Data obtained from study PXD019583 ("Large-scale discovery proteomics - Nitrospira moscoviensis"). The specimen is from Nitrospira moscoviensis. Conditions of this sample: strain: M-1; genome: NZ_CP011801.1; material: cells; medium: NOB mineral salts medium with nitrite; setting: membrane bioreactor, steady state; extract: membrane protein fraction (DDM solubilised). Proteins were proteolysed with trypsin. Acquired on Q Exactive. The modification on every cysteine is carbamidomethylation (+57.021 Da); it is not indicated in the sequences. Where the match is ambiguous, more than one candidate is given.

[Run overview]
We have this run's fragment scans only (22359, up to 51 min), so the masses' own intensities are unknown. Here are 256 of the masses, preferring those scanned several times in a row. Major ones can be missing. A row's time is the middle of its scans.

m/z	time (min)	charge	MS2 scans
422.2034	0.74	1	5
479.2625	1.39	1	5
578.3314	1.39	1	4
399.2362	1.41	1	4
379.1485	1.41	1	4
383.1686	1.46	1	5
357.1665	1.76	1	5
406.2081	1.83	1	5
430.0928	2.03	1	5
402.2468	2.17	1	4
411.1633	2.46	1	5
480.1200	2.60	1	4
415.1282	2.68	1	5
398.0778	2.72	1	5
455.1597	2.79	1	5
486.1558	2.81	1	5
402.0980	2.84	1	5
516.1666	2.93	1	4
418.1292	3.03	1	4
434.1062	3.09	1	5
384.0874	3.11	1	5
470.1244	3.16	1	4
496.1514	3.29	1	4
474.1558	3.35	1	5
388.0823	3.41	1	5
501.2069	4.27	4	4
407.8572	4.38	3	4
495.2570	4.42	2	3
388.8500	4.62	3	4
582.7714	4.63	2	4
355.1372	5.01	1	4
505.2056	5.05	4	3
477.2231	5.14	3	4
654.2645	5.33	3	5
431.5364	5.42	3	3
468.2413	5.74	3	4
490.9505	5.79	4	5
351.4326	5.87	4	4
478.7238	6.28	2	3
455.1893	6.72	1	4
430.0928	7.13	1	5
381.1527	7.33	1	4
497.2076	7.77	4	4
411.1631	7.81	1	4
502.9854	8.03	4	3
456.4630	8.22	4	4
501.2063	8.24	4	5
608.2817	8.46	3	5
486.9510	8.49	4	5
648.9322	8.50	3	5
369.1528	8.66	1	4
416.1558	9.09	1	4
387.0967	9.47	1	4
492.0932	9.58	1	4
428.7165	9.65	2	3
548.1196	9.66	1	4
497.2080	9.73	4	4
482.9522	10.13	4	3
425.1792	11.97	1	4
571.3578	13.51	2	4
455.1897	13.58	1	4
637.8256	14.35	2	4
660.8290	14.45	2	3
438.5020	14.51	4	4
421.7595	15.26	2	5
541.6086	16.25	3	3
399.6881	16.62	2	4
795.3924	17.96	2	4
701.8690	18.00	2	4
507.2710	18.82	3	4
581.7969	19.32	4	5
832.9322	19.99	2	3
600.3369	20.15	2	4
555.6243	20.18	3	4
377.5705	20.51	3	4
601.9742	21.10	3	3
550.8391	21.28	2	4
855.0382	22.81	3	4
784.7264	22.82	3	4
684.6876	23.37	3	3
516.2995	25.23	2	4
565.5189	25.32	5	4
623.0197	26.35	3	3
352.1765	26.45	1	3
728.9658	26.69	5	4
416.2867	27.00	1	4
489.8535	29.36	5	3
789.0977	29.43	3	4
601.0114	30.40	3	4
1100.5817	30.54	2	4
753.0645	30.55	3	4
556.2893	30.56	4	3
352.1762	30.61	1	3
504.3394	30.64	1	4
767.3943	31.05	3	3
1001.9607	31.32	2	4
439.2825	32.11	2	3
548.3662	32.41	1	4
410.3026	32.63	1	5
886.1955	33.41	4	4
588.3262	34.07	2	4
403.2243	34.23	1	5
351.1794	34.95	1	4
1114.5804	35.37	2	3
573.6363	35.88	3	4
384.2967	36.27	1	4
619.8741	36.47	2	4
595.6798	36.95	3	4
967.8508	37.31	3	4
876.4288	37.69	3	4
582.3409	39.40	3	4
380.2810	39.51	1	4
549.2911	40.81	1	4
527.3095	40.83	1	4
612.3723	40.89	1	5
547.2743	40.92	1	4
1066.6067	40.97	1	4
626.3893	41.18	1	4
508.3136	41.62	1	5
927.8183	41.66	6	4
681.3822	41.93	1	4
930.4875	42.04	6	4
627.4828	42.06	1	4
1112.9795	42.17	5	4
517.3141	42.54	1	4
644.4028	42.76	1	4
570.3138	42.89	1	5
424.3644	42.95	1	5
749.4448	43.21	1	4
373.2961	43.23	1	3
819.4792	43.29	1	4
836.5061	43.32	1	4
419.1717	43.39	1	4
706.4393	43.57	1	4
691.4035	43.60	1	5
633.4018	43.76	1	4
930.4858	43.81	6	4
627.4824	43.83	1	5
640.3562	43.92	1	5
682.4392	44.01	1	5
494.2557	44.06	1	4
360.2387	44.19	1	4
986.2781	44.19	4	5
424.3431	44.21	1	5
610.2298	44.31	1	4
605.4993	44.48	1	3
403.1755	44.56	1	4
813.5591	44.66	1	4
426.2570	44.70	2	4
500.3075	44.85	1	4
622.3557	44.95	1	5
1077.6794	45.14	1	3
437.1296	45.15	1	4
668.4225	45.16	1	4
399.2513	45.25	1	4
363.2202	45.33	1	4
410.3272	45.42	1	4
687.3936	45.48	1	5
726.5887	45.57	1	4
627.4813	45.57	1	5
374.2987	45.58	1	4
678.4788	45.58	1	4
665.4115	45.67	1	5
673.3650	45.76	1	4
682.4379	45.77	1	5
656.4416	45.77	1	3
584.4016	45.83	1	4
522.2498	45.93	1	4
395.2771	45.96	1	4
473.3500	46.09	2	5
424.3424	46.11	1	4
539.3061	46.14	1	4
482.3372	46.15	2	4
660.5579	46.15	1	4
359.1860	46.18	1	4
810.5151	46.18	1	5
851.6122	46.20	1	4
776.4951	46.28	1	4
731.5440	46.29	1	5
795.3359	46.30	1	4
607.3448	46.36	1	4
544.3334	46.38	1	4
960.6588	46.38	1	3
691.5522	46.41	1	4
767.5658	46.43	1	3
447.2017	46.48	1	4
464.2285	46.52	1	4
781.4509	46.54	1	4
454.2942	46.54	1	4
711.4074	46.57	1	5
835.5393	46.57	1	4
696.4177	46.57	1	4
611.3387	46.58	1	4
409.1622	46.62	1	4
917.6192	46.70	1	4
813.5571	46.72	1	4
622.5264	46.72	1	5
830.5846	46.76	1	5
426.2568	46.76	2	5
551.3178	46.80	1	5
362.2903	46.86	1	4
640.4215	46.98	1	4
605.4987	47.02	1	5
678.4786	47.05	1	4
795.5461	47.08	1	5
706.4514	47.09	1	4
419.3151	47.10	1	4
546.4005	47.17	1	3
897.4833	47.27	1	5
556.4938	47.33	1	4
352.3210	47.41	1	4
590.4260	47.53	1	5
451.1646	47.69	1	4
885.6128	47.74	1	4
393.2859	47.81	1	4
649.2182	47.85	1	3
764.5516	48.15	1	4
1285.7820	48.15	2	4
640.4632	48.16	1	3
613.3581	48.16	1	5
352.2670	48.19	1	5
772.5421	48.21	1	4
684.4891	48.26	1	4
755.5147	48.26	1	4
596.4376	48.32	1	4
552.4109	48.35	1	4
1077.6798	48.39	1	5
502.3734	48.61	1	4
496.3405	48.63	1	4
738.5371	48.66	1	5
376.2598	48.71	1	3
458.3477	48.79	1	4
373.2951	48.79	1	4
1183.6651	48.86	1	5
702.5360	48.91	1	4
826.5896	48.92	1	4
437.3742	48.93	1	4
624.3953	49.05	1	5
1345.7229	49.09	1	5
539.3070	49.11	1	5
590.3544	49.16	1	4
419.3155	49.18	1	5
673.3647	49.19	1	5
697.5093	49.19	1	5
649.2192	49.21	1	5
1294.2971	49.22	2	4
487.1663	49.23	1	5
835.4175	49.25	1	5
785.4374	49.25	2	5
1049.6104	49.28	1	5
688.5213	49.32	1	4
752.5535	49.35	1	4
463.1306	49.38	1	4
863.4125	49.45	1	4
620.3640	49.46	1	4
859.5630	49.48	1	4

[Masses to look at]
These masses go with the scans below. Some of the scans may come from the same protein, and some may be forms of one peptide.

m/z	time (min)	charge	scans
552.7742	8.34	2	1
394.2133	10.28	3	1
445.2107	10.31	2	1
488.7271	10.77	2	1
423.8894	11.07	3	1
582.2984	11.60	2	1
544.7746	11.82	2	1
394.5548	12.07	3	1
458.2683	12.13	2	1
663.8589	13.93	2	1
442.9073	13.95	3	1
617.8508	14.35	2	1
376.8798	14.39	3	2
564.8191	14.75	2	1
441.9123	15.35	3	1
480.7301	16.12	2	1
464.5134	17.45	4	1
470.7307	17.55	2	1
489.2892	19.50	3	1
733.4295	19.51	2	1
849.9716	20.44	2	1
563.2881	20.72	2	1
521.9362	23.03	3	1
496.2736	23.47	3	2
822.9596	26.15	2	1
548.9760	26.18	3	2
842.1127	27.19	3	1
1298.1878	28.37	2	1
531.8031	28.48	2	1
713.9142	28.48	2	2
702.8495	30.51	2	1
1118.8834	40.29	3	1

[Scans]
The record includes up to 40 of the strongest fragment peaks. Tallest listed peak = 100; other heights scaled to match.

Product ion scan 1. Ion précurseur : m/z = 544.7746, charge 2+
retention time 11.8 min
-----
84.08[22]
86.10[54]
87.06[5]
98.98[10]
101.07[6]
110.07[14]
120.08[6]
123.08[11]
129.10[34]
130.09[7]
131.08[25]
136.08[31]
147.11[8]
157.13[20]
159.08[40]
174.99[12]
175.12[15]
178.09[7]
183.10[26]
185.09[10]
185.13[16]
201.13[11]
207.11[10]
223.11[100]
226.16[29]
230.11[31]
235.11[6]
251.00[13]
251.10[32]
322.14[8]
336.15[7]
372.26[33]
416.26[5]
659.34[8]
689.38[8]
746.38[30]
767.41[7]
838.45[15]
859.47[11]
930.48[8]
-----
Rank 1: SYAYTMPKK - high, 90%
Source protein: Large ribosomal subunit protein uL4 (rplD, A0A0K2G9L7)
Annotation:
m/z 84.08: imm. K-17
m/z 129.10: y1-18
m/z 130.09: y1-17
m/z 136.08: imm. Y
m/z 147.11: y1
m/z 223.11: a2
m/z 251.10: b2
m/z 322.14: b3
m/z 336.15: AYT internal
m/z 372.26: y3
m/z 767.41: y6
m/z 838.45: y7

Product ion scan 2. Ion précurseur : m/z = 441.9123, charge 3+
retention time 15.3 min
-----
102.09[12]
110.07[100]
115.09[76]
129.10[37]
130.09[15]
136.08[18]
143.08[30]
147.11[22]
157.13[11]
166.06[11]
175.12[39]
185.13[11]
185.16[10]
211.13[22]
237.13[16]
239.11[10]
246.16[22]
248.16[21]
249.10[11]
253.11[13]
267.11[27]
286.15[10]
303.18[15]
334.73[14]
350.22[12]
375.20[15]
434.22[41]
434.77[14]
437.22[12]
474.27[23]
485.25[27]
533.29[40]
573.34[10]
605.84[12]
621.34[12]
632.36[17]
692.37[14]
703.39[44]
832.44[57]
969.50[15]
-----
Rank 1: AALVHEAVVMQR - very high, 99%
Source protein: Large ribosomal subunit protein uL4 (rplD, A0A0K2G9L7)
Annotation:
m/z 110.07: imm. H
m/z 115.09: a2
m/z 143.08: b2
m/z 157.13: AL-28 internal
m/z 175.12: y1
m/z 185.13: AL internal
m/z 237.13: VH internal
m/z 239.11: HE-28 internal
m/z 249.10: HE-18 internal
m/z 267.11: HE internal
m/z 286.15: y2-17
m/z 303.18: y2
m/z 350.22: LVH internal
m/z 434.22: y3
m/z 437.22: VHEA internal
m/z 485.25: y8(2+)
m/z 533.29: y4
m/z 621.34: b6
m/z 632.36: y5
m/z 692.37: b7
m/z 703.39: y6
m/z 832.44: y7
m/z 969.50: y8

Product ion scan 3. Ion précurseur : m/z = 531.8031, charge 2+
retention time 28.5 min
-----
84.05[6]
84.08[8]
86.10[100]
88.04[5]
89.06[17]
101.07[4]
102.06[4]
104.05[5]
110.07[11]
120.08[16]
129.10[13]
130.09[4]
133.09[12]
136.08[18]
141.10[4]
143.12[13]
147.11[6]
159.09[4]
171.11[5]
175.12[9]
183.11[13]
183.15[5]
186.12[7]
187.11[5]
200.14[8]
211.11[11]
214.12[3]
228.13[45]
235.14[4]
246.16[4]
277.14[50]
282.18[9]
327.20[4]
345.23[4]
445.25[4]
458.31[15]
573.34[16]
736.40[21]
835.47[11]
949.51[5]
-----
Rank 1: LNVYDIVRA - very high, 99%
Source protein: Large ribosomal subunit protein uL4 (rplD, A0A0K2G9L7)
Annotation:
m/z 86.10: imm. L/I
m/z 88.04: imm. D
m/z 136.08: imm. Y
m/z 186.12: NV-28 internal
m/z 200.14: a2
m/z 211.11: b2-17
m/z 214.12: NV internal
m/z 228.13: b2
m/z 246.16: y2
m/z 327.20: b3
m/z 345.23: y3
m/z 458.31: y4
m/z 573.34: y5
m/z 736.40: y6
m/z 835.47: y7
m/z 949.51: y8

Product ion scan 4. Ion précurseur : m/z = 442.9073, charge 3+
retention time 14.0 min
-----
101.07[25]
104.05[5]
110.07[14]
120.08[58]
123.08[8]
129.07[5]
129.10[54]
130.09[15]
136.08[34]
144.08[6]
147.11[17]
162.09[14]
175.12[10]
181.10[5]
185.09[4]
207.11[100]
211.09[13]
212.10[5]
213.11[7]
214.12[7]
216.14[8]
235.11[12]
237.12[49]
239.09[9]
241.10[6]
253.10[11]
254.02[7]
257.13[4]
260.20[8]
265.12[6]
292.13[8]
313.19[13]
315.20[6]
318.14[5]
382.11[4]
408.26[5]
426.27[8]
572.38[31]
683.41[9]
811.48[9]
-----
Rank 1: SFTYQQPSKLK - high, 90%
Source protein: Large ribosomal subunit protein bL34 (rpmH, A0A0K2G6X0)
Annotation:
m/z 101.07: imm. Q
m/z 120.08: imm. F
m/z 129.10: y1-18
m/z 130.09: y1-17
m/z 136.08: imm. Y
m/z 147.11: y1
m/z 185.09: PS internal
m/z 207.11: a2
m/z 216.14: SK internal
m/z 235.11: b2
m/z 237.12: TY-28 internal
m/z 260.20: y2
m/z 265.12: TY internal
m/z 292.13: YQ internal
m/z 313.19: PSK internal
m/z 318.14: b3-18
m/z 426.27: PSKL internal
m/z 572.38: y5
m/z 683.41: y6-17
m/z 811.48: y7-17

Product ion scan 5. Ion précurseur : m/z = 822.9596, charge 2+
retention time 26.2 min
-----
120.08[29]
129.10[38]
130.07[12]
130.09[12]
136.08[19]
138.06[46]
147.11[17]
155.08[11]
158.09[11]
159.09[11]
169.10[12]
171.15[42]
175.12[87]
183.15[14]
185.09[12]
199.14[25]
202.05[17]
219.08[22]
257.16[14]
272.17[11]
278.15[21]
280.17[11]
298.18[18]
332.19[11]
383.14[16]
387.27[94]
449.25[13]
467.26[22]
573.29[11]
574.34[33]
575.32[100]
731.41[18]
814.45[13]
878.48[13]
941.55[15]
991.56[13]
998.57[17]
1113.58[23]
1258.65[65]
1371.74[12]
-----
Rank 1: VVSPDRLNVYDIVR - very high, 99%
Source protein: Large ribosomal subunit protein uL4 (rplD, A0A0K2G9L7)
Annotation:
m/z 136.08: imm. Y
m/z 158.09: y1-17
m/z 171.15: a2
m/z 175.12: y1
m/z 185.09: SP internal
m/z 199.14: b2
m/z 257.16: y2-17
m/z 387.27: y3
m/z 574.34: y9(2+)
m/z 814.45: p-17(2+)
m/z 878.48: y7
m/z 991.56: y8
m/z 1258.65: b11
m/z 1371.74: b12
Likely interfering peptide: AM[Oxidation]EGDQGPLGVPSIMK (2+), giving y1 147.11, b2 219.08, y2 278.15, y5 575.32, y7 731.41, y9 941.55, y10 998.57

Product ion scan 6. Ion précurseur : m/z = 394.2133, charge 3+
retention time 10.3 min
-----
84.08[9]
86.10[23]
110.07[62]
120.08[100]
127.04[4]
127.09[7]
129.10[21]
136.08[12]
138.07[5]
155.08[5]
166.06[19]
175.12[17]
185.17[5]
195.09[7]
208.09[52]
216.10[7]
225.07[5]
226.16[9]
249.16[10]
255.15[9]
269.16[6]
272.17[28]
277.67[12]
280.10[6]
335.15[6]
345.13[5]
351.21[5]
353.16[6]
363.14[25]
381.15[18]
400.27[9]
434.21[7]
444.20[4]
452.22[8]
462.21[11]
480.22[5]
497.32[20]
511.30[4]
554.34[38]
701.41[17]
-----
Rank 1: [Formyl]-HGGTVFGPKPR - moderate, 80%
Source protein: Large ribosomal subunit protein uL4 (rplD, A0A0K2G9L7), if the peptide is right
Annotation:
m/z 84.08: imm. K-17
m/z 110.07: imm. H
m/z 120.08: imm. F
m/z 127.09: GP-28 internal
m/z 138.07: a1
m/z 155.08: GP internal
m/z 166.06: b1
m/z 175.12: y1
m/z 195.09: a2
m/z 216.10: GGT internal
m/z 226.16: PK internal
m/z 249.16: y4(2+)
m/z 255.15: y2-17
m/z 269.16: y5-17(2+)
m/z 272.17: y2
m/z 277.67: y5(2+)
m/z 280.10: b3
m/z 351.21: y6(2+)
m/z 353.16: a4
m/z 363.14: b4-18
m/z 381.15: b4
m/z 400.27: y3
m/z 452.22: a5
m/z 462.21: b5-18
m/z 480.22: b5
m/z 497.32: y4
m/z 554.34: y5
m/z 701.41: y6

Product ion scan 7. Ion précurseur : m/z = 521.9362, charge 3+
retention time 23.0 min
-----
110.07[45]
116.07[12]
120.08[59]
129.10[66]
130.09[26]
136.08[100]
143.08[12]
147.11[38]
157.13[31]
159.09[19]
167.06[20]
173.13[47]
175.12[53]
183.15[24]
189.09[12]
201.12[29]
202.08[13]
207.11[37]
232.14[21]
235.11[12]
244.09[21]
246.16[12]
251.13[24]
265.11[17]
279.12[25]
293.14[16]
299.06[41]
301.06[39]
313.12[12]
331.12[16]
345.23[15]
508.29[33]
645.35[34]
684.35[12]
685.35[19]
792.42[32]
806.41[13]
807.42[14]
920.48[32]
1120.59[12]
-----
Rank 1: LSNESIQFHYLGR - very high, 99%
Source protein: Putative SAM-dependent methyltransferase (NITMOv2_3497, A0A0K2GGA7)
Annotation:
m/z 110.07: imm. H
m/z 120.08: imm. F
m/z 136.08: imm. Y
m/z 173.13: a2
m/z 175.12: y1
m/z 201.12: b2
m/z 202.08: SN internal
m/z 232.14: y2
m/z 244.09: NE internal
m/z 313.12: SNE-18 internal
m/z 331.12: SNE internal
m/z 345.23: y3
m/z 508.29: y4
m/z 645.35: y5
m/z 792.42: y6
m/z 920.48: y7
m/z 1120.59: y9

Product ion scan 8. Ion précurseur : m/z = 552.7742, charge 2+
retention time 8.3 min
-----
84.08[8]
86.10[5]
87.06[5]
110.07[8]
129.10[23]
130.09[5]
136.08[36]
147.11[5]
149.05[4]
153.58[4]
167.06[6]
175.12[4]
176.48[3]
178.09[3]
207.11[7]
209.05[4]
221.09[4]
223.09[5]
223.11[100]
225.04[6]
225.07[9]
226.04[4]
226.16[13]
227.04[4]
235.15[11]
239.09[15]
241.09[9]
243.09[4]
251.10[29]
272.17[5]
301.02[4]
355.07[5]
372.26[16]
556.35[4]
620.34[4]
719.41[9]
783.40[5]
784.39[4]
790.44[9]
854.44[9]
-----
Compared with scan 1, the neutral mass is about 16.00 Da heavier. Recurring here: scan 1's b2, y1 and y3. Shifted by that mass: scan 1's y6 to 783.40, y7 to 854.44.
Rank 1: SYAYTM[Oxidation]PKK - very high, 99%
Source protein: Large ribosomal subunit protein uL4 (rplD, A0A0K2G9L7)
Annotation:
m/z 84.08: imm. K-17
m/z 129.10: y1-18
m/z 130.09: y1-17
m/z 136.08: imm. Y
m/z 147.11: y1
m/z 223.11: a2
m/z 226.16: PK internal
m/z 251.10: b2
m/z 372.26: y3
m/z 620.34: y5
m/z 719.41: y6-64
m/z 783.40: y6
m/z 790.44: y7-64
m/z 854.44: y7

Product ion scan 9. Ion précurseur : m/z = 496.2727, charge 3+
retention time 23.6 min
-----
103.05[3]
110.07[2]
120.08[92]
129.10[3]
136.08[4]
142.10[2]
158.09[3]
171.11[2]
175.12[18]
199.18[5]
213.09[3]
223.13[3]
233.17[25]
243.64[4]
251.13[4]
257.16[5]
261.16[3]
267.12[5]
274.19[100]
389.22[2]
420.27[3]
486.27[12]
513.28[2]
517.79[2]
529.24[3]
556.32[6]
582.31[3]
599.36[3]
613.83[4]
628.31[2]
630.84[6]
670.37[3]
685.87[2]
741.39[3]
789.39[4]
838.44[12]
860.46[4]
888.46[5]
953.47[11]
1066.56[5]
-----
Rank 1: FLDQREVLPDVR - very high, 99%
Source protein: Small ribosomal subunit protein uS7 (rpsG, A0A0K2G9L3)
Annotation:
m/z 120.08: imm. F
m/z 158.09: y1-17
m/z 175.12: y1
m/z 213.09: PD internal
m/z 233.17: a2
m/z 243.64: y4(2+)
m/z 257.16: y2-17
m/z 261.16: b2
m/z 274.19: y2
m/z 389.22: y3
m/z 486.27: y4
m/z 513.28: LDQR internal
m/z 529.24: DQRE internal
m/z 556.32: y9(2+)
m/z 599.36: y5
m/z 613.83: y10(2+)
m/z 670.37: y11(2+)
m/z 789.39: b6
m/z 860.46: a7
m/z 888.46: b7

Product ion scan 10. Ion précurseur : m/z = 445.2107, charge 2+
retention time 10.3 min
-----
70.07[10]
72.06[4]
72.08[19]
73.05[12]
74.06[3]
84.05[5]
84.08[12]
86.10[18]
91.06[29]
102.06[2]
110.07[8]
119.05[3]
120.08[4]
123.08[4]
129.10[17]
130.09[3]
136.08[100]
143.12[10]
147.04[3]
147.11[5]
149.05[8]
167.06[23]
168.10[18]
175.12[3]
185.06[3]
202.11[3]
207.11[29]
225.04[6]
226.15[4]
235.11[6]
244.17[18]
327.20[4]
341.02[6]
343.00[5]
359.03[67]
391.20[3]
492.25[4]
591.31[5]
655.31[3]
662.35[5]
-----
Rank 1: YAYTM[Oxidation]PK - high, 90%
Source protein: Large ribosomal subunit protein uL4 (rplD, A0A0K2G9L7)
Annotation:
m/z 70.07: imm. P
m/z 74.06: imm. T
m/z 84.08: imm. K-17
m/z 129.10: y1-18
m/z 130.09: y1-17
m/z 136.08: imm. Y
m/z 147.11: y1
m/z 207.11: a2
m/z 226.15: y2-18
m/z 235.11: b2
m/z 244.17: y2
m/z 327.20: y3-64
m/z 391.20: y3
m/z 492.25: y4
m/z 591.31: y5-64
m/z 655.31: y5
m/z 662.35: y6-64

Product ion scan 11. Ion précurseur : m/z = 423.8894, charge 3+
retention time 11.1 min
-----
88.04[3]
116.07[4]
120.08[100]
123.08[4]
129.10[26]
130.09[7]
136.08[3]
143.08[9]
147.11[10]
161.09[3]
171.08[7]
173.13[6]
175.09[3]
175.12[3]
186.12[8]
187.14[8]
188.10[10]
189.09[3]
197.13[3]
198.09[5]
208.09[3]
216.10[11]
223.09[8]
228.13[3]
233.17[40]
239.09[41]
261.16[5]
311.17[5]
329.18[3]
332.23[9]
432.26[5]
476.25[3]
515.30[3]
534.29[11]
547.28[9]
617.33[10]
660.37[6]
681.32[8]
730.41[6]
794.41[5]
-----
Rank 1: FINTLM[Oxidation]SDGKK - very high, 99%
Source protein: Small ribosomal subunit protein uS7 (rpsG, A0A0K2G9L3)
Annotation:
m/z 88.04: imm. D
m/z 120.08: imm. F
m/z 129.10: y1-18
m/z 130.09: y1-17
m/z 147.11: y1
m/z 186.12: GK internal
m/z 188.10: NT-28 internal
m/z 198.09: NT-18 internal
m/z 216.10: NT internal
m/z 228.13: IN internal
m/z 233.17: a2
m/z 261.16: b2
m/z 311.17: INT-18 internal
m/z 329.18: INT internal
m/z 332.23: y3
m/z 476.25: b4
m/z 534.29: y5
m/z 617.33: y6-64
m/z 681.32: y6
m/z 730.41: y7-64
m/z 794.41: y7

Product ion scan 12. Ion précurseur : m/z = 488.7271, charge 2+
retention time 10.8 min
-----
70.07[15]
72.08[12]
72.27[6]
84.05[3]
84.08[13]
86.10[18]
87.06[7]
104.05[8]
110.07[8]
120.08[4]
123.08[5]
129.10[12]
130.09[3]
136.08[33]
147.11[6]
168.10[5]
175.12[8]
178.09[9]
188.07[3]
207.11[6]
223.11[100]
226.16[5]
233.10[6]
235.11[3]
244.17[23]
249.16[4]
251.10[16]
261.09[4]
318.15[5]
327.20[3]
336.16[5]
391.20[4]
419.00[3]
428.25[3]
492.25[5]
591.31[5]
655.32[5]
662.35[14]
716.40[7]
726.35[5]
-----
Against scan 10, the neutral mass is about 87.03 Da heavier. Recurring here: scan 10's y1, y2, y3, y4 and y5.
Rank 1: SYAYTM[Oxidation]PK - very high, 99%
Source protein: Large ribosomal subunit protein uL4 (rplD, A0A0K2G9L7)
Annotation:
m/z 70.07: imm. P
m/z 84.08: imm. K-17
m/z 104.05: imm. M
m/z 129.10: y1-18
m/z 130.09: y1-17
m/z 136.08: imm. Y
m/z 147.11: y1
m/z 207.11: YA-28 internal
m/z 223.11: a2
m/z 226.16: y2-18
m/z 233.10: b2-18
m/z 235.11: YA internal
m/z 244.17: y2
m/z 251.10: b2
m/z 318.15: AYT-18 internal
m/z 327.20: y3-64
m/z 336.16: AYT internal
m/z 391.20: y3
m/z 428.25: y4-64
m/z 492.25: y4
m/z 591.31: y5-64
m/z 655.32: y5
m/z 662.35: y6-64
m/z 726.35: y6

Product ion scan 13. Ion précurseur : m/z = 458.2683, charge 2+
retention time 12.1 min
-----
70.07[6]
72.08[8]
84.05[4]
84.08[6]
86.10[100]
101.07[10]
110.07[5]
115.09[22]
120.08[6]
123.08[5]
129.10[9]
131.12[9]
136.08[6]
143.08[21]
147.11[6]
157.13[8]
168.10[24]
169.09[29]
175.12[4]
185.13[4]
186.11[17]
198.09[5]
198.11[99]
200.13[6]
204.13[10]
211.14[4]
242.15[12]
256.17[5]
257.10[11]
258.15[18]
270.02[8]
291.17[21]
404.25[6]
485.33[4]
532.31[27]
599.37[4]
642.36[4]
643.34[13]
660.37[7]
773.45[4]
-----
Rank 1: AALQGALSGK - very high, 99%
Source protein: Large ribosomal subunit protein uL4 (rplD, A0A0K2G9L7)
Annotation:
m/z 84.05: imm. Q-17
m/z 84.08: imm. K-17
m/z 86.10: imm. L/I
m/z 101.07: imm. Q
m/z 115.09: a2
m/z 129.10: y1-18
m/z 143.08: b2
m/z 147.11: y1
m/z 157.13: AL-28 internal
m/z 185.13: AL internal
m/z 204.13: y2
m/z 242.15: LQ internal
m/z 256.17: b3
m/z 258.15: y6-17(2+)
m/z 291.17: y3
m/z 404.25: y4
m/z 532.31: y6
m/z 642.36: y7-18
m/z 643.34: y7-17
m/z 660.37: y7
m/z 773.45: y8

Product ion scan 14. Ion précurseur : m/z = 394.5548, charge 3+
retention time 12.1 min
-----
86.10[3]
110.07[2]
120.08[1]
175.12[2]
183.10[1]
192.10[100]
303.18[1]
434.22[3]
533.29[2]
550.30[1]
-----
Relative to scan 2, this peptide measures about 142.07 Da lighter. The peaks in common include scan 2's y1, y2, y3 and y4. Moved by the same mass: that scan's b7 to 550.30 (b5 here).
Rank 1: LVHEAVVMQR - high, 90%
Source protein: Large ribosomal subunit protein uL4 (rplD, A0A0K2G9L7)
Annotation:
m/z 86.10: imm. L/I
m/z 110.07: imm. H
m/z 175.12: y1
m/z 303.18: y2
m/z 434.22: y3
m/z 533.29: y4
m/z 550.30: b5

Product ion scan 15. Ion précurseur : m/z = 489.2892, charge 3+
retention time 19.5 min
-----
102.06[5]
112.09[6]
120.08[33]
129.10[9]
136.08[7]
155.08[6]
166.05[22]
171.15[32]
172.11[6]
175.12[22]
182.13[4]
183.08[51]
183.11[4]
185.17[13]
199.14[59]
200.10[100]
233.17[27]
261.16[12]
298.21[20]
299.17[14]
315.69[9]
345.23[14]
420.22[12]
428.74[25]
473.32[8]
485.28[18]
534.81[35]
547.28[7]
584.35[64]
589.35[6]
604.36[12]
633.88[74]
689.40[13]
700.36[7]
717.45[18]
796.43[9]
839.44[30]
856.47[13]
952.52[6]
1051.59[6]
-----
Rank 1: AQVVVIPERELGR - very high, 99%
Source protein: Large ribosomal subunit protein uL4 (rplD, A0A0K2G9L7)
Annotation:
m/z 102.06: imm. E
m/z 112.09: imm. R-17
m/z 171.15: VV-28 internal
m/z 172.11: a2
m/z 175.12: y1
m/z 183.08: b2-17
m/z 199.14: VV internal
m/z 200.10: b2
m/z 298.21: VVV internal
m/z 299.17: b3
m/z 315.69: y5(2+)
m/z 345.23: y3
m/z 420.22: y7-17(2+)
m/z 428.74: y7(2+)
m/z 485.28: y8(2+)
m/z 534.81: y9(2+)
m/z 584.35: y10(2+)
m/z 633.88: y11(2+)
m/z 689.40: y12-17(2+)
m/z 839.44: y7-17
m/z 856.47: y7
m/z 952.52: y8-17
m/z 1051.59: y9-17

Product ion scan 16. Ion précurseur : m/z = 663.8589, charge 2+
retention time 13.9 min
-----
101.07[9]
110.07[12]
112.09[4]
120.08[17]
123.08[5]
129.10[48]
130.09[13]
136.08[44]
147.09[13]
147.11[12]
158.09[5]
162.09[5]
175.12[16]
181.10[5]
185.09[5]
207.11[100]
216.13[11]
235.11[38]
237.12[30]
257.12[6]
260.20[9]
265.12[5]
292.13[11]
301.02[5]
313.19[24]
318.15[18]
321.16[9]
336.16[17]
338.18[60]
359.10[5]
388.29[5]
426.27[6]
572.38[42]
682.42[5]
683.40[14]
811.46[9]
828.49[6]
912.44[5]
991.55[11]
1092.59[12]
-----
The same neutral mass as scan 4, in a different charge state and at about the same time. Shared peaks include that scan's b2, y1, y2 and y5.
Rank 1: SFTYQQPSKLK - very high, 99%
Source protein: Large ribosomal subunit protein bL34 (rpmH, A0A0K2G6X0)
Annotation:
m/z 101.07: imm. Q
m/z 120.08: imm. F
m/z 129.10: y1-18
m/z 130.09: y1-17
m/z 136.08: imm. Y
m/z 147.11: y1
m/z 185.09: PS internal
m/z 207.11: a2
m/z 216.13: SK internal
m/z 235.11: b2
m/z 237.12: TY-28 internal
m/z 257.12: QQ internal
m/z 260.20: y2
m/z 265.12: TY internal
m/z 292.13: YQ internal
m/z 313.19: PSK internal
m/z 318.15: b3-18
m/z 336.16: b3
m/z 388.29: y3
m/z 426.27: PSKL internal
m/z 572.38: y5
m/z 682.42: y6-18
m/z 683.40: y6-17
m/z 811.46: y7-17
m/z 828.49: y7
m/z 991.55: y8
m/z 1092.59: y9

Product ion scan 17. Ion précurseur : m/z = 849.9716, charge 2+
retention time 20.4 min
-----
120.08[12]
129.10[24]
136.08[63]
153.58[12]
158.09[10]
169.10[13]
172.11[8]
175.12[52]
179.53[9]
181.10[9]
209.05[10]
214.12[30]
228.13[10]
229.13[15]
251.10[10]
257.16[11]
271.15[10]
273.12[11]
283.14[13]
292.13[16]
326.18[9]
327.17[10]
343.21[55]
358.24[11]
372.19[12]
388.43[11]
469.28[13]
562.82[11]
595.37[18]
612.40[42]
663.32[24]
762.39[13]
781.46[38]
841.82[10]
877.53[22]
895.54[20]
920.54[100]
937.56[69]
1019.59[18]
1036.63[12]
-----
Rank 1: VGGASYQVPVEIRPAR - high, 90%
Source protein: Small ribosomal subunit protein uS7 (rpsG, A0A0K2G9L3)
Annotation:
m/z 129.10: a2
m/z 136.08: imm. Y
m/z 158.09: y1-17
m/z 169.10: PA internal
m/z 175.12: y1
m/z 214.12: b3
m/z 228.13: QV internal
m/z 251.10: SY internal
m/z 273.12: GGAS internal
m/z 292.13: YQ internal
m/z 326.18: y3-17
m/z 343.21: y3
m/z 372.19: b5
m/z 469.28: y8(2+)
m/z 595.37: y5-17
m/z 612.40: y5
m/z 663.32: b7
m/z 762.39: b8
m/z 920.54: y8-17
m/z 937.56: y8
m/z 1019.59: y9-17
m/z 1036.63: y9

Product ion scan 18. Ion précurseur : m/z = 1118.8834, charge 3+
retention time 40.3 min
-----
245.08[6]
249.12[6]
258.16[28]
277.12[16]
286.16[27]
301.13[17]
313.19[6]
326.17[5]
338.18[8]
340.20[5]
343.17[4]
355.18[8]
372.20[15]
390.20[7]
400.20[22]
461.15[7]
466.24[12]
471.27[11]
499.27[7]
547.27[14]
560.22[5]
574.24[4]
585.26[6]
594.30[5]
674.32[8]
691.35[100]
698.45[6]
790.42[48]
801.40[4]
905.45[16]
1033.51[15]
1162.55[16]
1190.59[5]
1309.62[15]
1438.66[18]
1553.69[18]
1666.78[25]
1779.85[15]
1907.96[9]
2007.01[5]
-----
Rank 1: VWGGVFELTDEDVKILDEFEQDVPQGAYR - very high, 99%
Source protein: Gamma-glutamylcyclotransferase (NITMOv2_1740, A0A0K2GB37)
Annotation:
m/z 245.08: DE internal
m/z 249.12: FE-28 internal
m/z 258.16: a2
m/z 277.12: FE internal
m/z 286.16: b2
m/z 301.13: WGG internal
m/z 338.18: y2
m/z 343.17: b3
m/z 372.20: a4
m/z 390.20: FEL internal
m/z 400.20: b4
m/z 461.15: TDED internal
m/z 466.24: y4
m/z 471.27: a5
m/z 499.27: b5
m/z 594.30: y5
m/z 674.32: y6-17
m/z 691.35: y6
m/z 790.42: y7
m/z 905.45: y8
m/z 1033.51: y9
m/z 1162.55: y10
m/z 1309.62: y11
m/z 1438.66: y12
m/z 1553.69: y13
m/z 1666.78: y14
m/z 1779.85: y15
m/z 1907.96: y16
m/z 2007.01: y17

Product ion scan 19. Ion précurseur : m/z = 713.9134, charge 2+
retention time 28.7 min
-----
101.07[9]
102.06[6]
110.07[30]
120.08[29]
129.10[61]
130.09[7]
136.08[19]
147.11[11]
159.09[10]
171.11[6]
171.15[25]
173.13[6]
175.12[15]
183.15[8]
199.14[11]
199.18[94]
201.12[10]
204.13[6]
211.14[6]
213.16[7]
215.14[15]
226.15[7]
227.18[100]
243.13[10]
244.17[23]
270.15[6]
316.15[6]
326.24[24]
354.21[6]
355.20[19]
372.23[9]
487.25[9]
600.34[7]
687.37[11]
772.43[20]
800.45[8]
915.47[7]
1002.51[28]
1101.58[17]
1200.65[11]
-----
Rank 1: LIVVSDLSLDQPK - very high, 99%
Source protein: Large ribosomal subunit protein uL4 (rplD, A0A0K2G9L7)
Annotation:
m/z 101.07: imm. Q
m/z 129.10: y1-18
m/z 130.09: y1-17
m/z 147.11: y1
m/z 171.15: VV-28 internal
m/z 173.13: LS-28 internal
m/z 199.14: VV internal
m/z 199.18: a2
m/z 201.12: LS internal
m/z 213.16: IV internal
m/z 226.15: y2-18
m/z 227.18: b2
m/z 244.17: y2
m/z 316.15: SDL internal
m/z 326.24: b3
m/z 354.21: y3-18
m/z 355.20: y3-17
m/z 372.23: y3
m/z 487.25: y4
m/z 600.34: y5
m/z 687.37: y6
m/z 800.45: y7
m/z 915.47: y8
m/z 1002.51: y9
m/z 1101.58: y10
m/z 1200.65: y11

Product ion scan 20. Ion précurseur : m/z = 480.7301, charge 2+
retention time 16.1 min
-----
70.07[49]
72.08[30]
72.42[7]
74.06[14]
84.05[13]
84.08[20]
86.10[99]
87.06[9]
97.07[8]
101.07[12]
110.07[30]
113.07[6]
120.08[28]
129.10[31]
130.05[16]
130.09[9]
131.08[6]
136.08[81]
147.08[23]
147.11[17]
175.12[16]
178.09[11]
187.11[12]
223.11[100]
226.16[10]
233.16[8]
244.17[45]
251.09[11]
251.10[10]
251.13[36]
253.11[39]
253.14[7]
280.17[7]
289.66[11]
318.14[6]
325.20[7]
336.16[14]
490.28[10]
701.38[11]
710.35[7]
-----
Compared with scan 12, this peptide measures about 15.99 Da lighter. Shared peaks include that scan's b2, y1 and y2. Shifted by that mass: scan 12's y6 to 710.35.
Rank 1: SYAYTMPK - high, 90%
Source protein: Large ribosomal subunit protein uL4 (rplD, A0A0K2G9L7)
Annotation:
m/z 70.07: imm. P
m/z 74.06: imm. T
m/z 84.08: imm. K-17
m/z 129.10: y1-18
m/z 130.09: y1-17
m/z 136.08: imm. Y
m/z 147.11: y1
m/z 223.11: a2
m/z 226.16: y2-18
m/z 244.17: y2
m/z 251.10: b2
m/z 318.14: AYT-18 internal
m/z 336.16: AYT internal
m/z 710.35: y6

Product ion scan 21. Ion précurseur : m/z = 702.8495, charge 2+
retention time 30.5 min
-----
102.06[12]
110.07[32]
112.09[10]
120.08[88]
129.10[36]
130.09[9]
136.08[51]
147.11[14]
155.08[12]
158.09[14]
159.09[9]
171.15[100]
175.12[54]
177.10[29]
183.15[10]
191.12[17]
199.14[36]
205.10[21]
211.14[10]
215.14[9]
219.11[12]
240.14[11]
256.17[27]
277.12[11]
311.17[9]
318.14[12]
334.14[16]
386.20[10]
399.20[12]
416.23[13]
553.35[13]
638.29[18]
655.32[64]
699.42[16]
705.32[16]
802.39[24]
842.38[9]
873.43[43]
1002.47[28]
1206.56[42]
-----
Rank 1: VVGFEAFPGYYR - high, 90%
Source protein: Putative SAM-dependent methyltransferase (NITMOv2_3497, A0A0K2GGA7)
Annotation:
m/z 102.06: imm. E
m/z 112.09: imm. R-17
m/z 120.08: imm. F
m/z 136.08: imm. Y
m/z 155.08: PG internal
m/z 158.09: y1-17
m/z 171.15: a2
m/z 175.12: y1
m/z 177.10: GF-28 internal
m/z 191.12: AF-28 internal
m/z 199.14: b2
m/z 205.10: GF internal
m/z 219.11: AF internal
m/z 256.17: b3
m/z 277.12: FE internal
m/z 318.14: PGY internal
m/z 334.14: GFE internal
m/z 638.29: y5-17
m/z 655.32: y5
m/z 802.39: y6
m/z 873.43: y7
m/z 1002.47: y8
m/z 1206.56: y10

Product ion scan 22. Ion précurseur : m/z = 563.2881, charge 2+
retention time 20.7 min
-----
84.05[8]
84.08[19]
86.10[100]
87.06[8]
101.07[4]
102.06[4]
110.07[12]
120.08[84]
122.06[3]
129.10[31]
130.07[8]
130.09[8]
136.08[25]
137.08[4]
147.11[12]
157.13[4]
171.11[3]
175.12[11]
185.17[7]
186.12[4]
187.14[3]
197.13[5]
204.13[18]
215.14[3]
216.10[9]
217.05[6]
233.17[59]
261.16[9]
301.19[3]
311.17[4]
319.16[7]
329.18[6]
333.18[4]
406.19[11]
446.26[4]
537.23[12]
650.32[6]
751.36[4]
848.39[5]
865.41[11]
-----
Relative to scan 11, the neutral mass is about 144.08 Da lighter. Recurring here: that scan's b2 and y1. Shifted by that mass: that scan's y6 to 537.23 (y5 here), y7 to 650.32 (y6 here).
Rank 1: FINTLMSDGK - very high, 99%
Source protein: Small ribosomal subunit protein uS7 (rpsG, A0A0K2G9L3)
Annotation:
m/z 84.08: imm. K-17
m/z 86.10: imm. L/I
m/z 87.06: imm. N
m/z 120.08: imm. F
m/z 129.10: y1-18
m/z 130.09: y1-17
m/z 147.11: y1
m/z 186.12: y2-18
m/z 187.14: TL-28 internal
m/z 197.13: TL-18 internal
m/z 204.13: y2
m/z 215.14: TL internal
m/z 216.10: NT internal
m/z 233.17: a2
m/z 261.16: b2
m/z 311.17: INT-18 internal
m/z 319.16: y3
m/z 329.18: INT internal
m/z 406.19: y4
m/z 537.23: y5
m/z 650.32: y6
m/z 751.36: y7
m/z 848.39: y8-17
m/z 865.41: y8

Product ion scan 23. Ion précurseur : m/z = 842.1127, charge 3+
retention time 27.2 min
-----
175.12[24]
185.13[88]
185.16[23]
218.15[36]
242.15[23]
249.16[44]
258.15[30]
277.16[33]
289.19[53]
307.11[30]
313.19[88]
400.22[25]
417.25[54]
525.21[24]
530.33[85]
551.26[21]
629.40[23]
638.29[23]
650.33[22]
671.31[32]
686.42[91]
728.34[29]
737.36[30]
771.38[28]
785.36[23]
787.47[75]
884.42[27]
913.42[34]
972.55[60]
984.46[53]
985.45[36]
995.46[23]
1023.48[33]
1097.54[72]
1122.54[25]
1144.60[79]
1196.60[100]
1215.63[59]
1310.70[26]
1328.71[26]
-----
Rank 1: LAQFSGGDHALVIAGDGQTGVLQAAK - very high, 99%
Source protein: Large ribosomal subunit protein uL4 (rplD, A0A0K2G9L7)
Annotation:
m/z 185.13: b2
m/z 218.15: y2
m/z 242.15: LQ internal
m/z 258.15: TGV internal
m/z 289.19: y3
m/z 313.19: b3
m/z 400.22: y4-17
m/z 417.25: y4
m/z 530.33: y5
m/z 629.40: y6
m/z 686.42: y7
m/z 787.47: y8
m/z 913.42: b9
m/z 972.55: y10
m/z 984.46: b10
m/z 1097.54: b11
m/z 1144.60: y12
m/z 1196.60: b12
m/z 1215.63: y13
m/z 1310.70: y14-18
m/z 1328.71: y14

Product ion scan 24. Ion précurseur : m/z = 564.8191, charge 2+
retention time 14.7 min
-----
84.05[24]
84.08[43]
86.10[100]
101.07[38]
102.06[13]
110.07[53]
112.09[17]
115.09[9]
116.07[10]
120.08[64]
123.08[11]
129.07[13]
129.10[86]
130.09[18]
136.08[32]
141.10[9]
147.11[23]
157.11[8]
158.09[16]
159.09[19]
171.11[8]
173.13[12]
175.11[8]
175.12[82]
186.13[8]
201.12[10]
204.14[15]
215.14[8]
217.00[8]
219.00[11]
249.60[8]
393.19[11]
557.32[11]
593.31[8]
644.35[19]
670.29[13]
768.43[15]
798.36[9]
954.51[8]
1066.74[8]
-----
Rank 1: AGSLRSPVWR - very high, 99%
Source protein: Large ribosomal subunit protein uL4 (rplD, A0A0K2G9L7)
Annotation:
m/z 86.10: imm. L/I
m/z 101.07: a2
m/z 112.09: imm. R-17
m/z 129.07: b2
m/z 157.11: y1-18
m/z 158.09: y1-17
m/z 159.09: imm. W
m/z 175.12: y1
m/z 557.32: y4
m/z 644.35: y5
m/z 768.43: b8
m/z 954.51: b9

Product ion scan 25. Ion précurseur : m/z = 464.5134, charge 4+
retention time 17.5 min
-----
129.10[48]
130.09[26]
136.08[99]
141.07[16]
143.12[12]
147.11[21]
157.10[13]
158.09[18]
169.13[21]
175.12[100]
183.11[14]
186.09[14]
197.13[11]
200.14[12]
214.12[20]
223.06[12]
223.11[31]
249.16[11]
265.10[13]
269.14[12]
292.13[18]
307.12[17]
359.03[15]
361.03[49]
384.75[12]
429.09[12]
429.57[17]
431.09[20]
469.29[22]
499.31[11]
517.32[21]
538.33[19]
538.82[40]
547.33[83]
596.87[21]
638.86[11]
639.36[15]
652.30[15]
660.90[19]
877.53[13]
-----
Against scan 17, this peptide measures about 156.10 Da heavier. The peaks in common include that scan's b3 and y1. Moved by the same mass, divided by the ion's charge: that scan's y3 to 499.31 (y4 here), y8(2+) to 547.33 (y9(2+) here).
Rank 1: VGGASYQVPVEIRPARR - very high, 99%
Source protein: Small ribosomal subunit protein uS7 (rpsG, A0A0K2G9L3)
Annotation:
m/z 129.10: a2
m/z 136.08: imm. Y
m/z 157.10: b2
m/z 158.09: y1-17
m/z 169.13: VP-28 internal
m/z 175.12: y1
m/z 186.09: GGA internal
m/z 197.13: VP internal
m/z 214.12: b3
m/z 292.13: YQ internal
m/z 384.75: y6(2+)
m/z 499.31: y4
m/z 538.33: y9-18(2+)
m/z 538.82: y9-17(2+)
m/z 547.33: y9(2+)
m/z 596.87: y10(2+)
m/z 660.90: y11(2+)

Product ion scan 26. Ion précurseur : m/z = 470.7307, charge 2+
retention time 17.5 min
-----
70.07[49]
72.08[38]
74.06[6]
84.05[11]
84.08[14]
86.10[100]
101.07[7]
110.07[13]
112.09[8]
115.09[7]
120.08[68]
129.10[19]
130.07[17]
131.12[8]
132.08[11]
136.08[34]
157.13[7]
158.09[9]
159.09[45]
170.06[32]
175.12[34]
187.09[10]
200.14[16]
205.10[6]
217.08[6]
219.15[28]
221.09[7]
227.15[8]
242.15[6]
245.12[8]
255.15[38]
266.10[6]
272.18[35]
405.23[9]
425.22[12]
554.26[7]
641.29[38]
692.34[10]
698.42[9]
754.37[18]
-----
Rank 1: WLSEYSR - very high, 99%
Source protein: Small ribosomal subunit protein uS7 (rpsG, A0A0K2G9L3)
Annotation:
m/z 84.05: imm. E-18
m/z 86.10: imm. L/I
m/z 112.09: imm. R-17
m/z 136.08: imm. Y
m/z 158.09: y1-17
m/z 159.09: imm. W
m/z 175.12: y1
m/z 217.08: SE internal
m/z 245.12: y2-17
m/z 272.18: a2
m/z 425.22: y3
m/z 554.26: y4
m/z 641.29: y5
m/z 754.37: y6

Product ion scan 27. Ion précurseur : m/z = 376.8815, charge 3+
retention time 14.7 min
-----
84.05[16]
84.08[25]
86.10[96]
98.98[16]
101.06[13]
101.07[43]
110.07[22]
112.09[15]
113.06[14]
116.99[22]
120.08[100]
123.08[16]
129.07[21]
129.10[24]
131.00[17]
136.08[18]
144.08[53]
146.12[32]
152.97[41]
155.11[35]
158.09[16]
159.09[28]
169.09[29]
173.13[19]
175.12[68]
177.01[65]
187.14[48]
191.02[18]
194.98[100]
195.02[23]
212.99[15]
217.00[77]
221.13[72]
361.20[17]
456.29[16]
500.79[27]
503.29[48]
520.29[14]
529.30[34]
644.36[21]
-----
Same neutral mass as scan 24, in a different charge state and at about the same time. Recurring here: scan 24's b2, y1 and y5.
Rank 1: AGSLRSPVWR - very high, 99%
Source protein: Large ribosomal subunit protein uL4 (rplD, A0A0K2G9L7)
Annotation:
m/z 86.10: imm. L/I
m/z 101.07: a2
m/z 112.09: imm. R-17
m/z 129.07: b2
m/z 158.09: y1-17
m/z 159.09: imm. W
m/z 175.12: y1
m/z 361.20: y2
m/z 500.79: y8(2+)
m/z 520.29: y9-18(2+)
m/z 529.30: y9(2+)
m/z 644.36: y5

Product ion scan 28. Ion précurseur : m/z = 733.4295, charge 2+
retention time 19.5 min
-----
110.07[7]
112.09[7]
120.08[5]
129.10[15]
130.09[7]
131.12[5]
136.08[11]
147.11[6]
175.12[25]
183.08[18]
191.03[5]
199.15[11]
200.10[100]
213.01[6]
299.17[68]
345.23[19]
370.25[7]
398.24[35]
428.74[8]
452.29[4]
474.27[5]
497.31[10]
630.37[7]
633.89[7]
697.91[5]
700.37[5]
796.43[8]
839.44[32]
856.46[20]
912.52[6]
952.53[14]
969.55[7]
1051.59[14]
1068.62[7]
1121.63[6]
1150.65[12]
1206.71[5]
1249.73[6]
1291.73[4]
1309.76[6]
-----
The same neutral mass as scan 15, in a different charge state and at about the same time. Recurring here: that scan's b2, b3, y1, y3, y7, y7(2+) and y11(2+).
Rank 1: AQVVVIPERELGR - very high, 99%
Source protein: Large ribosomal subunit protein uL4 (rplD, A0A0K2G9L7)
Annotation:
m/z 112.09: imm. R-17
m/z 175.12: y1
m/z 183.08: b2-17
m/z 199.15: VV internal
m/z 200.10: b2
m/z 299.17: b3
m/z 345.23: y3
m/z 398.24: b4
m/z 428.74: y7(2+)
m/z 474.27: y4
m/z 497.31: b5
m/z 630.37: y5
m/z 633.89: y11(2+)
m/z 697.91: y12(2+)
m/z 839.44: y7-17
m/z 856.46: y7
m/z 952.53: y8-17
m/z 969.55: y8
m/z 1051.59: y9-17
m/z 1068.62: y9
m/z 1121.63: b10
m/z 1150.65: y10-17
m/z 1249.73: y11-17
m/z 1291.73: b12

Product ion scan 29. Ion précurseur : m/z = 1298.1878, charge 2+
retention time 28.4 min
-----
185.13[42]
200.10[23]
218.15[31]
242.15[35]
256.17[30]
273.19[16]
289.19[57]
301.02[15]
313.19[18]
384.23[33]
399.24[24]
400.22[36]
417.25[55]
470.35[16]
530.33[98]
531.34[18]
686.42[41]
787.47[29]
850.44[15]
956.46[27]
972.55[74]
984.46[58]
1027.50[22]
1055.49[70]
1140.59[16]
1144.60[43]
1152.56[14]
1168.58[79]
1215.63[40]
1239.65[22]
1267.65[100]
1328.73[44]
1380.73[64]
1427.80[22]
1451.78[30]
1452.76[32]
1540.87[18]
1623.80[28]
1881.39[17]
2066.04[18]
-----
Against scan 23, this peptide measures about 71.04 Da heavier. Shared peaks include that scan's y4, y5, y7, y8, y10, y12, y13 and y14. Moved by the same mass: scan 23's b2 to 256.17 (b3 here), b3 to 384.23 (b4 here), b9 to 984.46 (b10 here), b10 to 1055.49 (b11 here), b11 to 1168.58 (b12 here).
Rank 1: ALAQFSGGDHALVIAGDGQTGVLQAAK - very high, 99%
Source protein: Large ribosomal subunit protein uL4 (rplD, A0A0K2G9L7)
Annotation:
m/z 185.13: b2
m/z 200.10: AQ internal
m/z 218.15: y2
m/z 242.15: LQ internal
m/z 256.17: b3
m/z 289.19: y3
m/z 313.19: LAQ internal
m/z 384.23: b4
m/z 399.24: y4-18
m/z 400.22: y4-17
m/z 417.25: y4
m/z 530.33: y5
m/z 686.42: y7
m/z 787.47: y8
m/z 956.46: a10
m/z 972.55: y10
m/z 984.46: b10
m/z 1027.50: a11
m/z 1055.49: b11
m/z 1140.59: a12
m/z 1144.60: y12
m/z 1168.58: b12
m/z 1215.63: y13
m/z 1239.65: a13
m/z 1267.65: b13
m/z 1328.73: y14
m/z 1380.73: b14
m/z 1427.80: y15
m/z 1451.78: b15
m/z 1540.87: y16
m/z 1623.80: b17
m/z 2066.04: b22

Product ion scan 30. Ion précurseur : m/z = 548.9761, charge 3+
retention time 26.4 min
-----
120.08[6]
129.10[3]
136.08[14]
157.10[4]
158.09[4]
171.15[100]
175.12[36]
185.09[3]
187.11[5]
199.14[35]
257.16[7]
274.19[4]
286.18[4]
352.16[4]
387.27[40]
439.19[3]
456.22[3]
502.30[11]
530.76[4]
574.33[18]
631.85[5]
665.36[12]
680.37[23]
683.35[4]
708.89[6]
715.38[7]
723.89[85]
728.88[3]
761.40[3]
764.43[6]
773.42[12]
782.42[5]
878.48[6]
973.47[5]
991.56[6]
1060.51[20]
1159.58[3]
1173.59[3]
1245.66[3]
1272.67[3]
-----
Same neutral mass as scan 5, at another charge and at about the same time. Shared peaks include that scan's b2, y1, y3, y7, y8 and y9(2+).
Rank 1: VVSPDRLNVYDIVR - very high, 99%
Source protein: Large ribosomal subunit protein uL4 (rplD, A0A0K2G9L7)
Annotation:
m/z 136.08: imm. Y
m/z 157.10: SP-28 internal
m/z 158.09: y1-17
m/z 171.15: a2
m/z 175.12: y1
m/z 185.09: SP internal
m/z 187.11: VS internal
m/z 199.14: b2
m/z 257.16: y2-17
m/z 274.19: y2
m/z 286.18: b3
m/z 387.27: y3
m/z 456.22: SPDR internal
m/z 502.30: y4
m/z 574.33: y9(2+)
m/z 631.85: y10(2+)
m/z 665.36: y5
m/z 680.37: y11(2+)
m/z 715.38: y12-17(2+)
m/z 723.89: y12(2+)
m/z 764.43: y6
m/z 773.42: y13(2+)
m/z 878.48: y7
m/z 991.56: y8
m/z 1245.66: y10-17

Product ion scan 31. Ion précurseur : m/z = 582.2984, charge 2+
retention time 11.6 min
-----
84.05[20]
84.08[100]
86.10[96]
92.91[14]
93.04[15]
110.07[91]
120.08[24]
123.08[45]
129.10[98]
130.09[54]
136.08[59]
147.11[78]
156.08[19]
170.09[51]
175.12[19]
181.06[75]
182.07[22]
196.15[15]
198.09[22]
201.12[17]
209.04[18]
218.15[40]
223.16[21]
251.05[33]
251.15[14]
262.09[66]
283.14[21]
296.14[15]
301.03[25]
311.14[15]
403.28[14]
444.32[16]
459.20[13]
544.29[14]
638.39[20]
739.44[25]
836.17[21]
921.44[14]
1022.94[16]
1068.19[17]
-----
Rank 1: NM[Oxidation]YTGHILAK - very high, 99%
Source protein: Putative SAM-dependent methyltransferase (NITMOv2_3497, A0A0K2GGA7)
Annotation:
m/z 84.08: imm. K-17
m/z 86.10: imm. L/I
m/z 110.07: imm. H
m/z 129.10: y1-18
m/z 130.09: y1-17
m/z 136.08: imm. Y
m/z 147.11: y1
m/z 198.09: b2-64
m/z 201.12: y2-17
m/z 218.15: y2
m/z 223.16: HI-28 internal
m/z 251.15: HI internal
m/z 262.09: b2
m/z 296.14: TGH internal
m/z 444.32: y4
m/z 459.20: YTGH internal
m/z 638.39: y6
m/z 739.44: y7

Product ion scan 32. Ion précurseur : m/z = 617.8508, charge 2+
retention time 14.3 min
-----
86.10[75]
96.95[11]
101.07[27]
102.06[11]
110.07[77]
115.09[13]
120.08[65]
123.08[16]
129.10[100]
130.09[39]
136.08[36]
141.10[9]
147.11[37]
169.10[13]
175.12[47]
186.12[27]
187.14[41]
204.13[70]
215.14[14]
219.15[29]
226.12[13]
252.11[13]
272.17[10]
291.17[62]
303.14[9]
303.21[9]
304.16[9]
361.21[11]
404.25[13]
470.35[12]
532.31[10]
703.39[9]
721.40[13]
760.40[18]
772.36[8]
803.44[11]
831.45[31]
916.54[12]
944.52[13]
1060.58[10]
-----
Compared with scan 13, the neutral mass is about 319.17 Da heavier. The peaks in common include scan 13's y1, y2, y3, y4 and y6.
Rank 1: YRAALQGALSGK - very high, 99%
Source protein: Large ribosomal subunit protein uL4 (rplD, A0A0K2G9L7)
Annotation:
m/z 86.10: imm. L/I
m/z 101.07: imm. Q
m/z 129.10: y1-18
m/z 130.09: y1-17
m/z 136.08: imm. Y
m/z 147.11: y1
m/z 186.12: y2-18
m/z 204.13: y2
m/z 291.17: y3
m/z 303.14: b2-17
m/z 404.25: y4
m/z 532.31: y6
m/z 703.39: b6
m/z 760.40: b7
m/z 831.45: b8
m/z 916.54: a9
m/z 944.52: b9

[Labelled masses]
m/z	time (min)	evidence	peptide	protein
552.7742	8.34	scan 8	SYAYTM[Oxidation]PKK	rplD
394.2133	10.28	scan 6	[Formyl]-HGGTVFGPKPR (uncertain)	rplD, if the peptide is right
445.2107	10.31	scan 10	YAYTM[Oxidation]PK	rplD
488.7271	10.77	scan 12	SYAYTM[Oxidation]PK	rplD
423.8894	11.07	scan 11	FINTLM[Oxidation]SDGKK	rpsG
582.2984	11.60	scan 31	NM[Oxidation]YTGHILAK	Putative SAM-dependent methyltransferase (A0A0K2GGA7)
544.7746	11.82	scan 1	SYAYTMPKK	rplD
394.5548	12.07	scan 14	LVHEAVVMQR	rplD
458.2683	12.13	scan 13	AALQGALSGK	rplD
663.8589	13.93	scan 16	SFTYQQPSKLK	rpmH
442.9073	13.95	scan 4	SFTYQQPSKLK	rpmH
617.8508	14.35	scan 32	YRAALQGALSGK	rplD
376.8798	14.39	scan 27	AGSLRSPVWR	rplD
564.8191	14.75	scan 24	AGSLRSPVWR	rplD
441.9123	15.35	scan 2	AALVHEAVVMQR	rplD
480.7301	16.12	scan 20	SYAYTMPK	rplD
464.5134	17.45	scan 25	VGGASYQVPVEIRPARR	rpsG
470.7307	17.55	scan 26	WLSEYSR	rpsG
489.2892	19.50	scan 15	AQVVVIPERELGR	rplD
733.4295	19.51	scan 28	AQVVVIPERELGR	rplD
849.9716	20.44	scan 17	VGGASYQVPVEIRPAR	rpsG
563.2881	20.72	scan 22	FINTLMSDGK	rpsG
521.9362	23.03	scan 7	LSNESIQFHYLGR	Putative SAM-dependent methyltransferase (A0A0K2GGA7)
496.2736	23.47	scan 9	FLDQREVLPDVR	rpsG
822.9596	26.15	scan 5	VVSPDRLNVYDIVR	rplD
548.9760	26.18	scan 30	VVSPDRLNVYDIVR	rplD
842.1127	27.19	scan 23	LAQFSGGDHALVIAGDGQTGVLQAAK	rplD
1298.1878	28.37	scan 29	ALAQFSGGDHALVIAGDGQTGVLQAAK	rplD
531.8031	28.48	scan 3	LNVYDIVRA	rplD
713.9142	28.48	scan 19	LIVVSDLSLDQPK	rplD
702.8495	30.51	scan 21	VVGFEAFPGYYR	Putative SAM-dependent methyltransferase (A0A0K2GGA7)
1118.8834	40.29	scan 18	VWGGVFELTDEDVKILDEFEQDVPQGAYR	Gamma-glutamylcyclotransferase (A0A0K2GB37)

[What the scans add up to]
- Scans 1, 2, 3, 5, 8, 10, 12, 13, 14, 15, 19, 20, 23, 24, 27, 28, 29, 30 and 32: 14 peptides of Large ribosomal subunit protein uL4 (rplD, A0A0K2G9L7). These scans cover residues 30-41, 75-84, 96-104, 106-117, 123-135, 142-168 and 175-201 of its 207 residues. Scan 6 may belong here too.
- Scans 7, 21 and 31: 3 peptides of Putative SAM-dependent methyltransferase (NITMOv2_3497, A0A0K2GGA7). These scans cover residues 81-93, 152-163 and 302-311 of its 314 residues.
- Scans 9, 11, 17, 22, 25 and 26: 6 peptides of Small ribosomal subunit protein uS7 (rpsG, A0A0K2G9L3). These scans cover residues 6-17, 26-36, 80-96 and 103-109 of its 156 residues.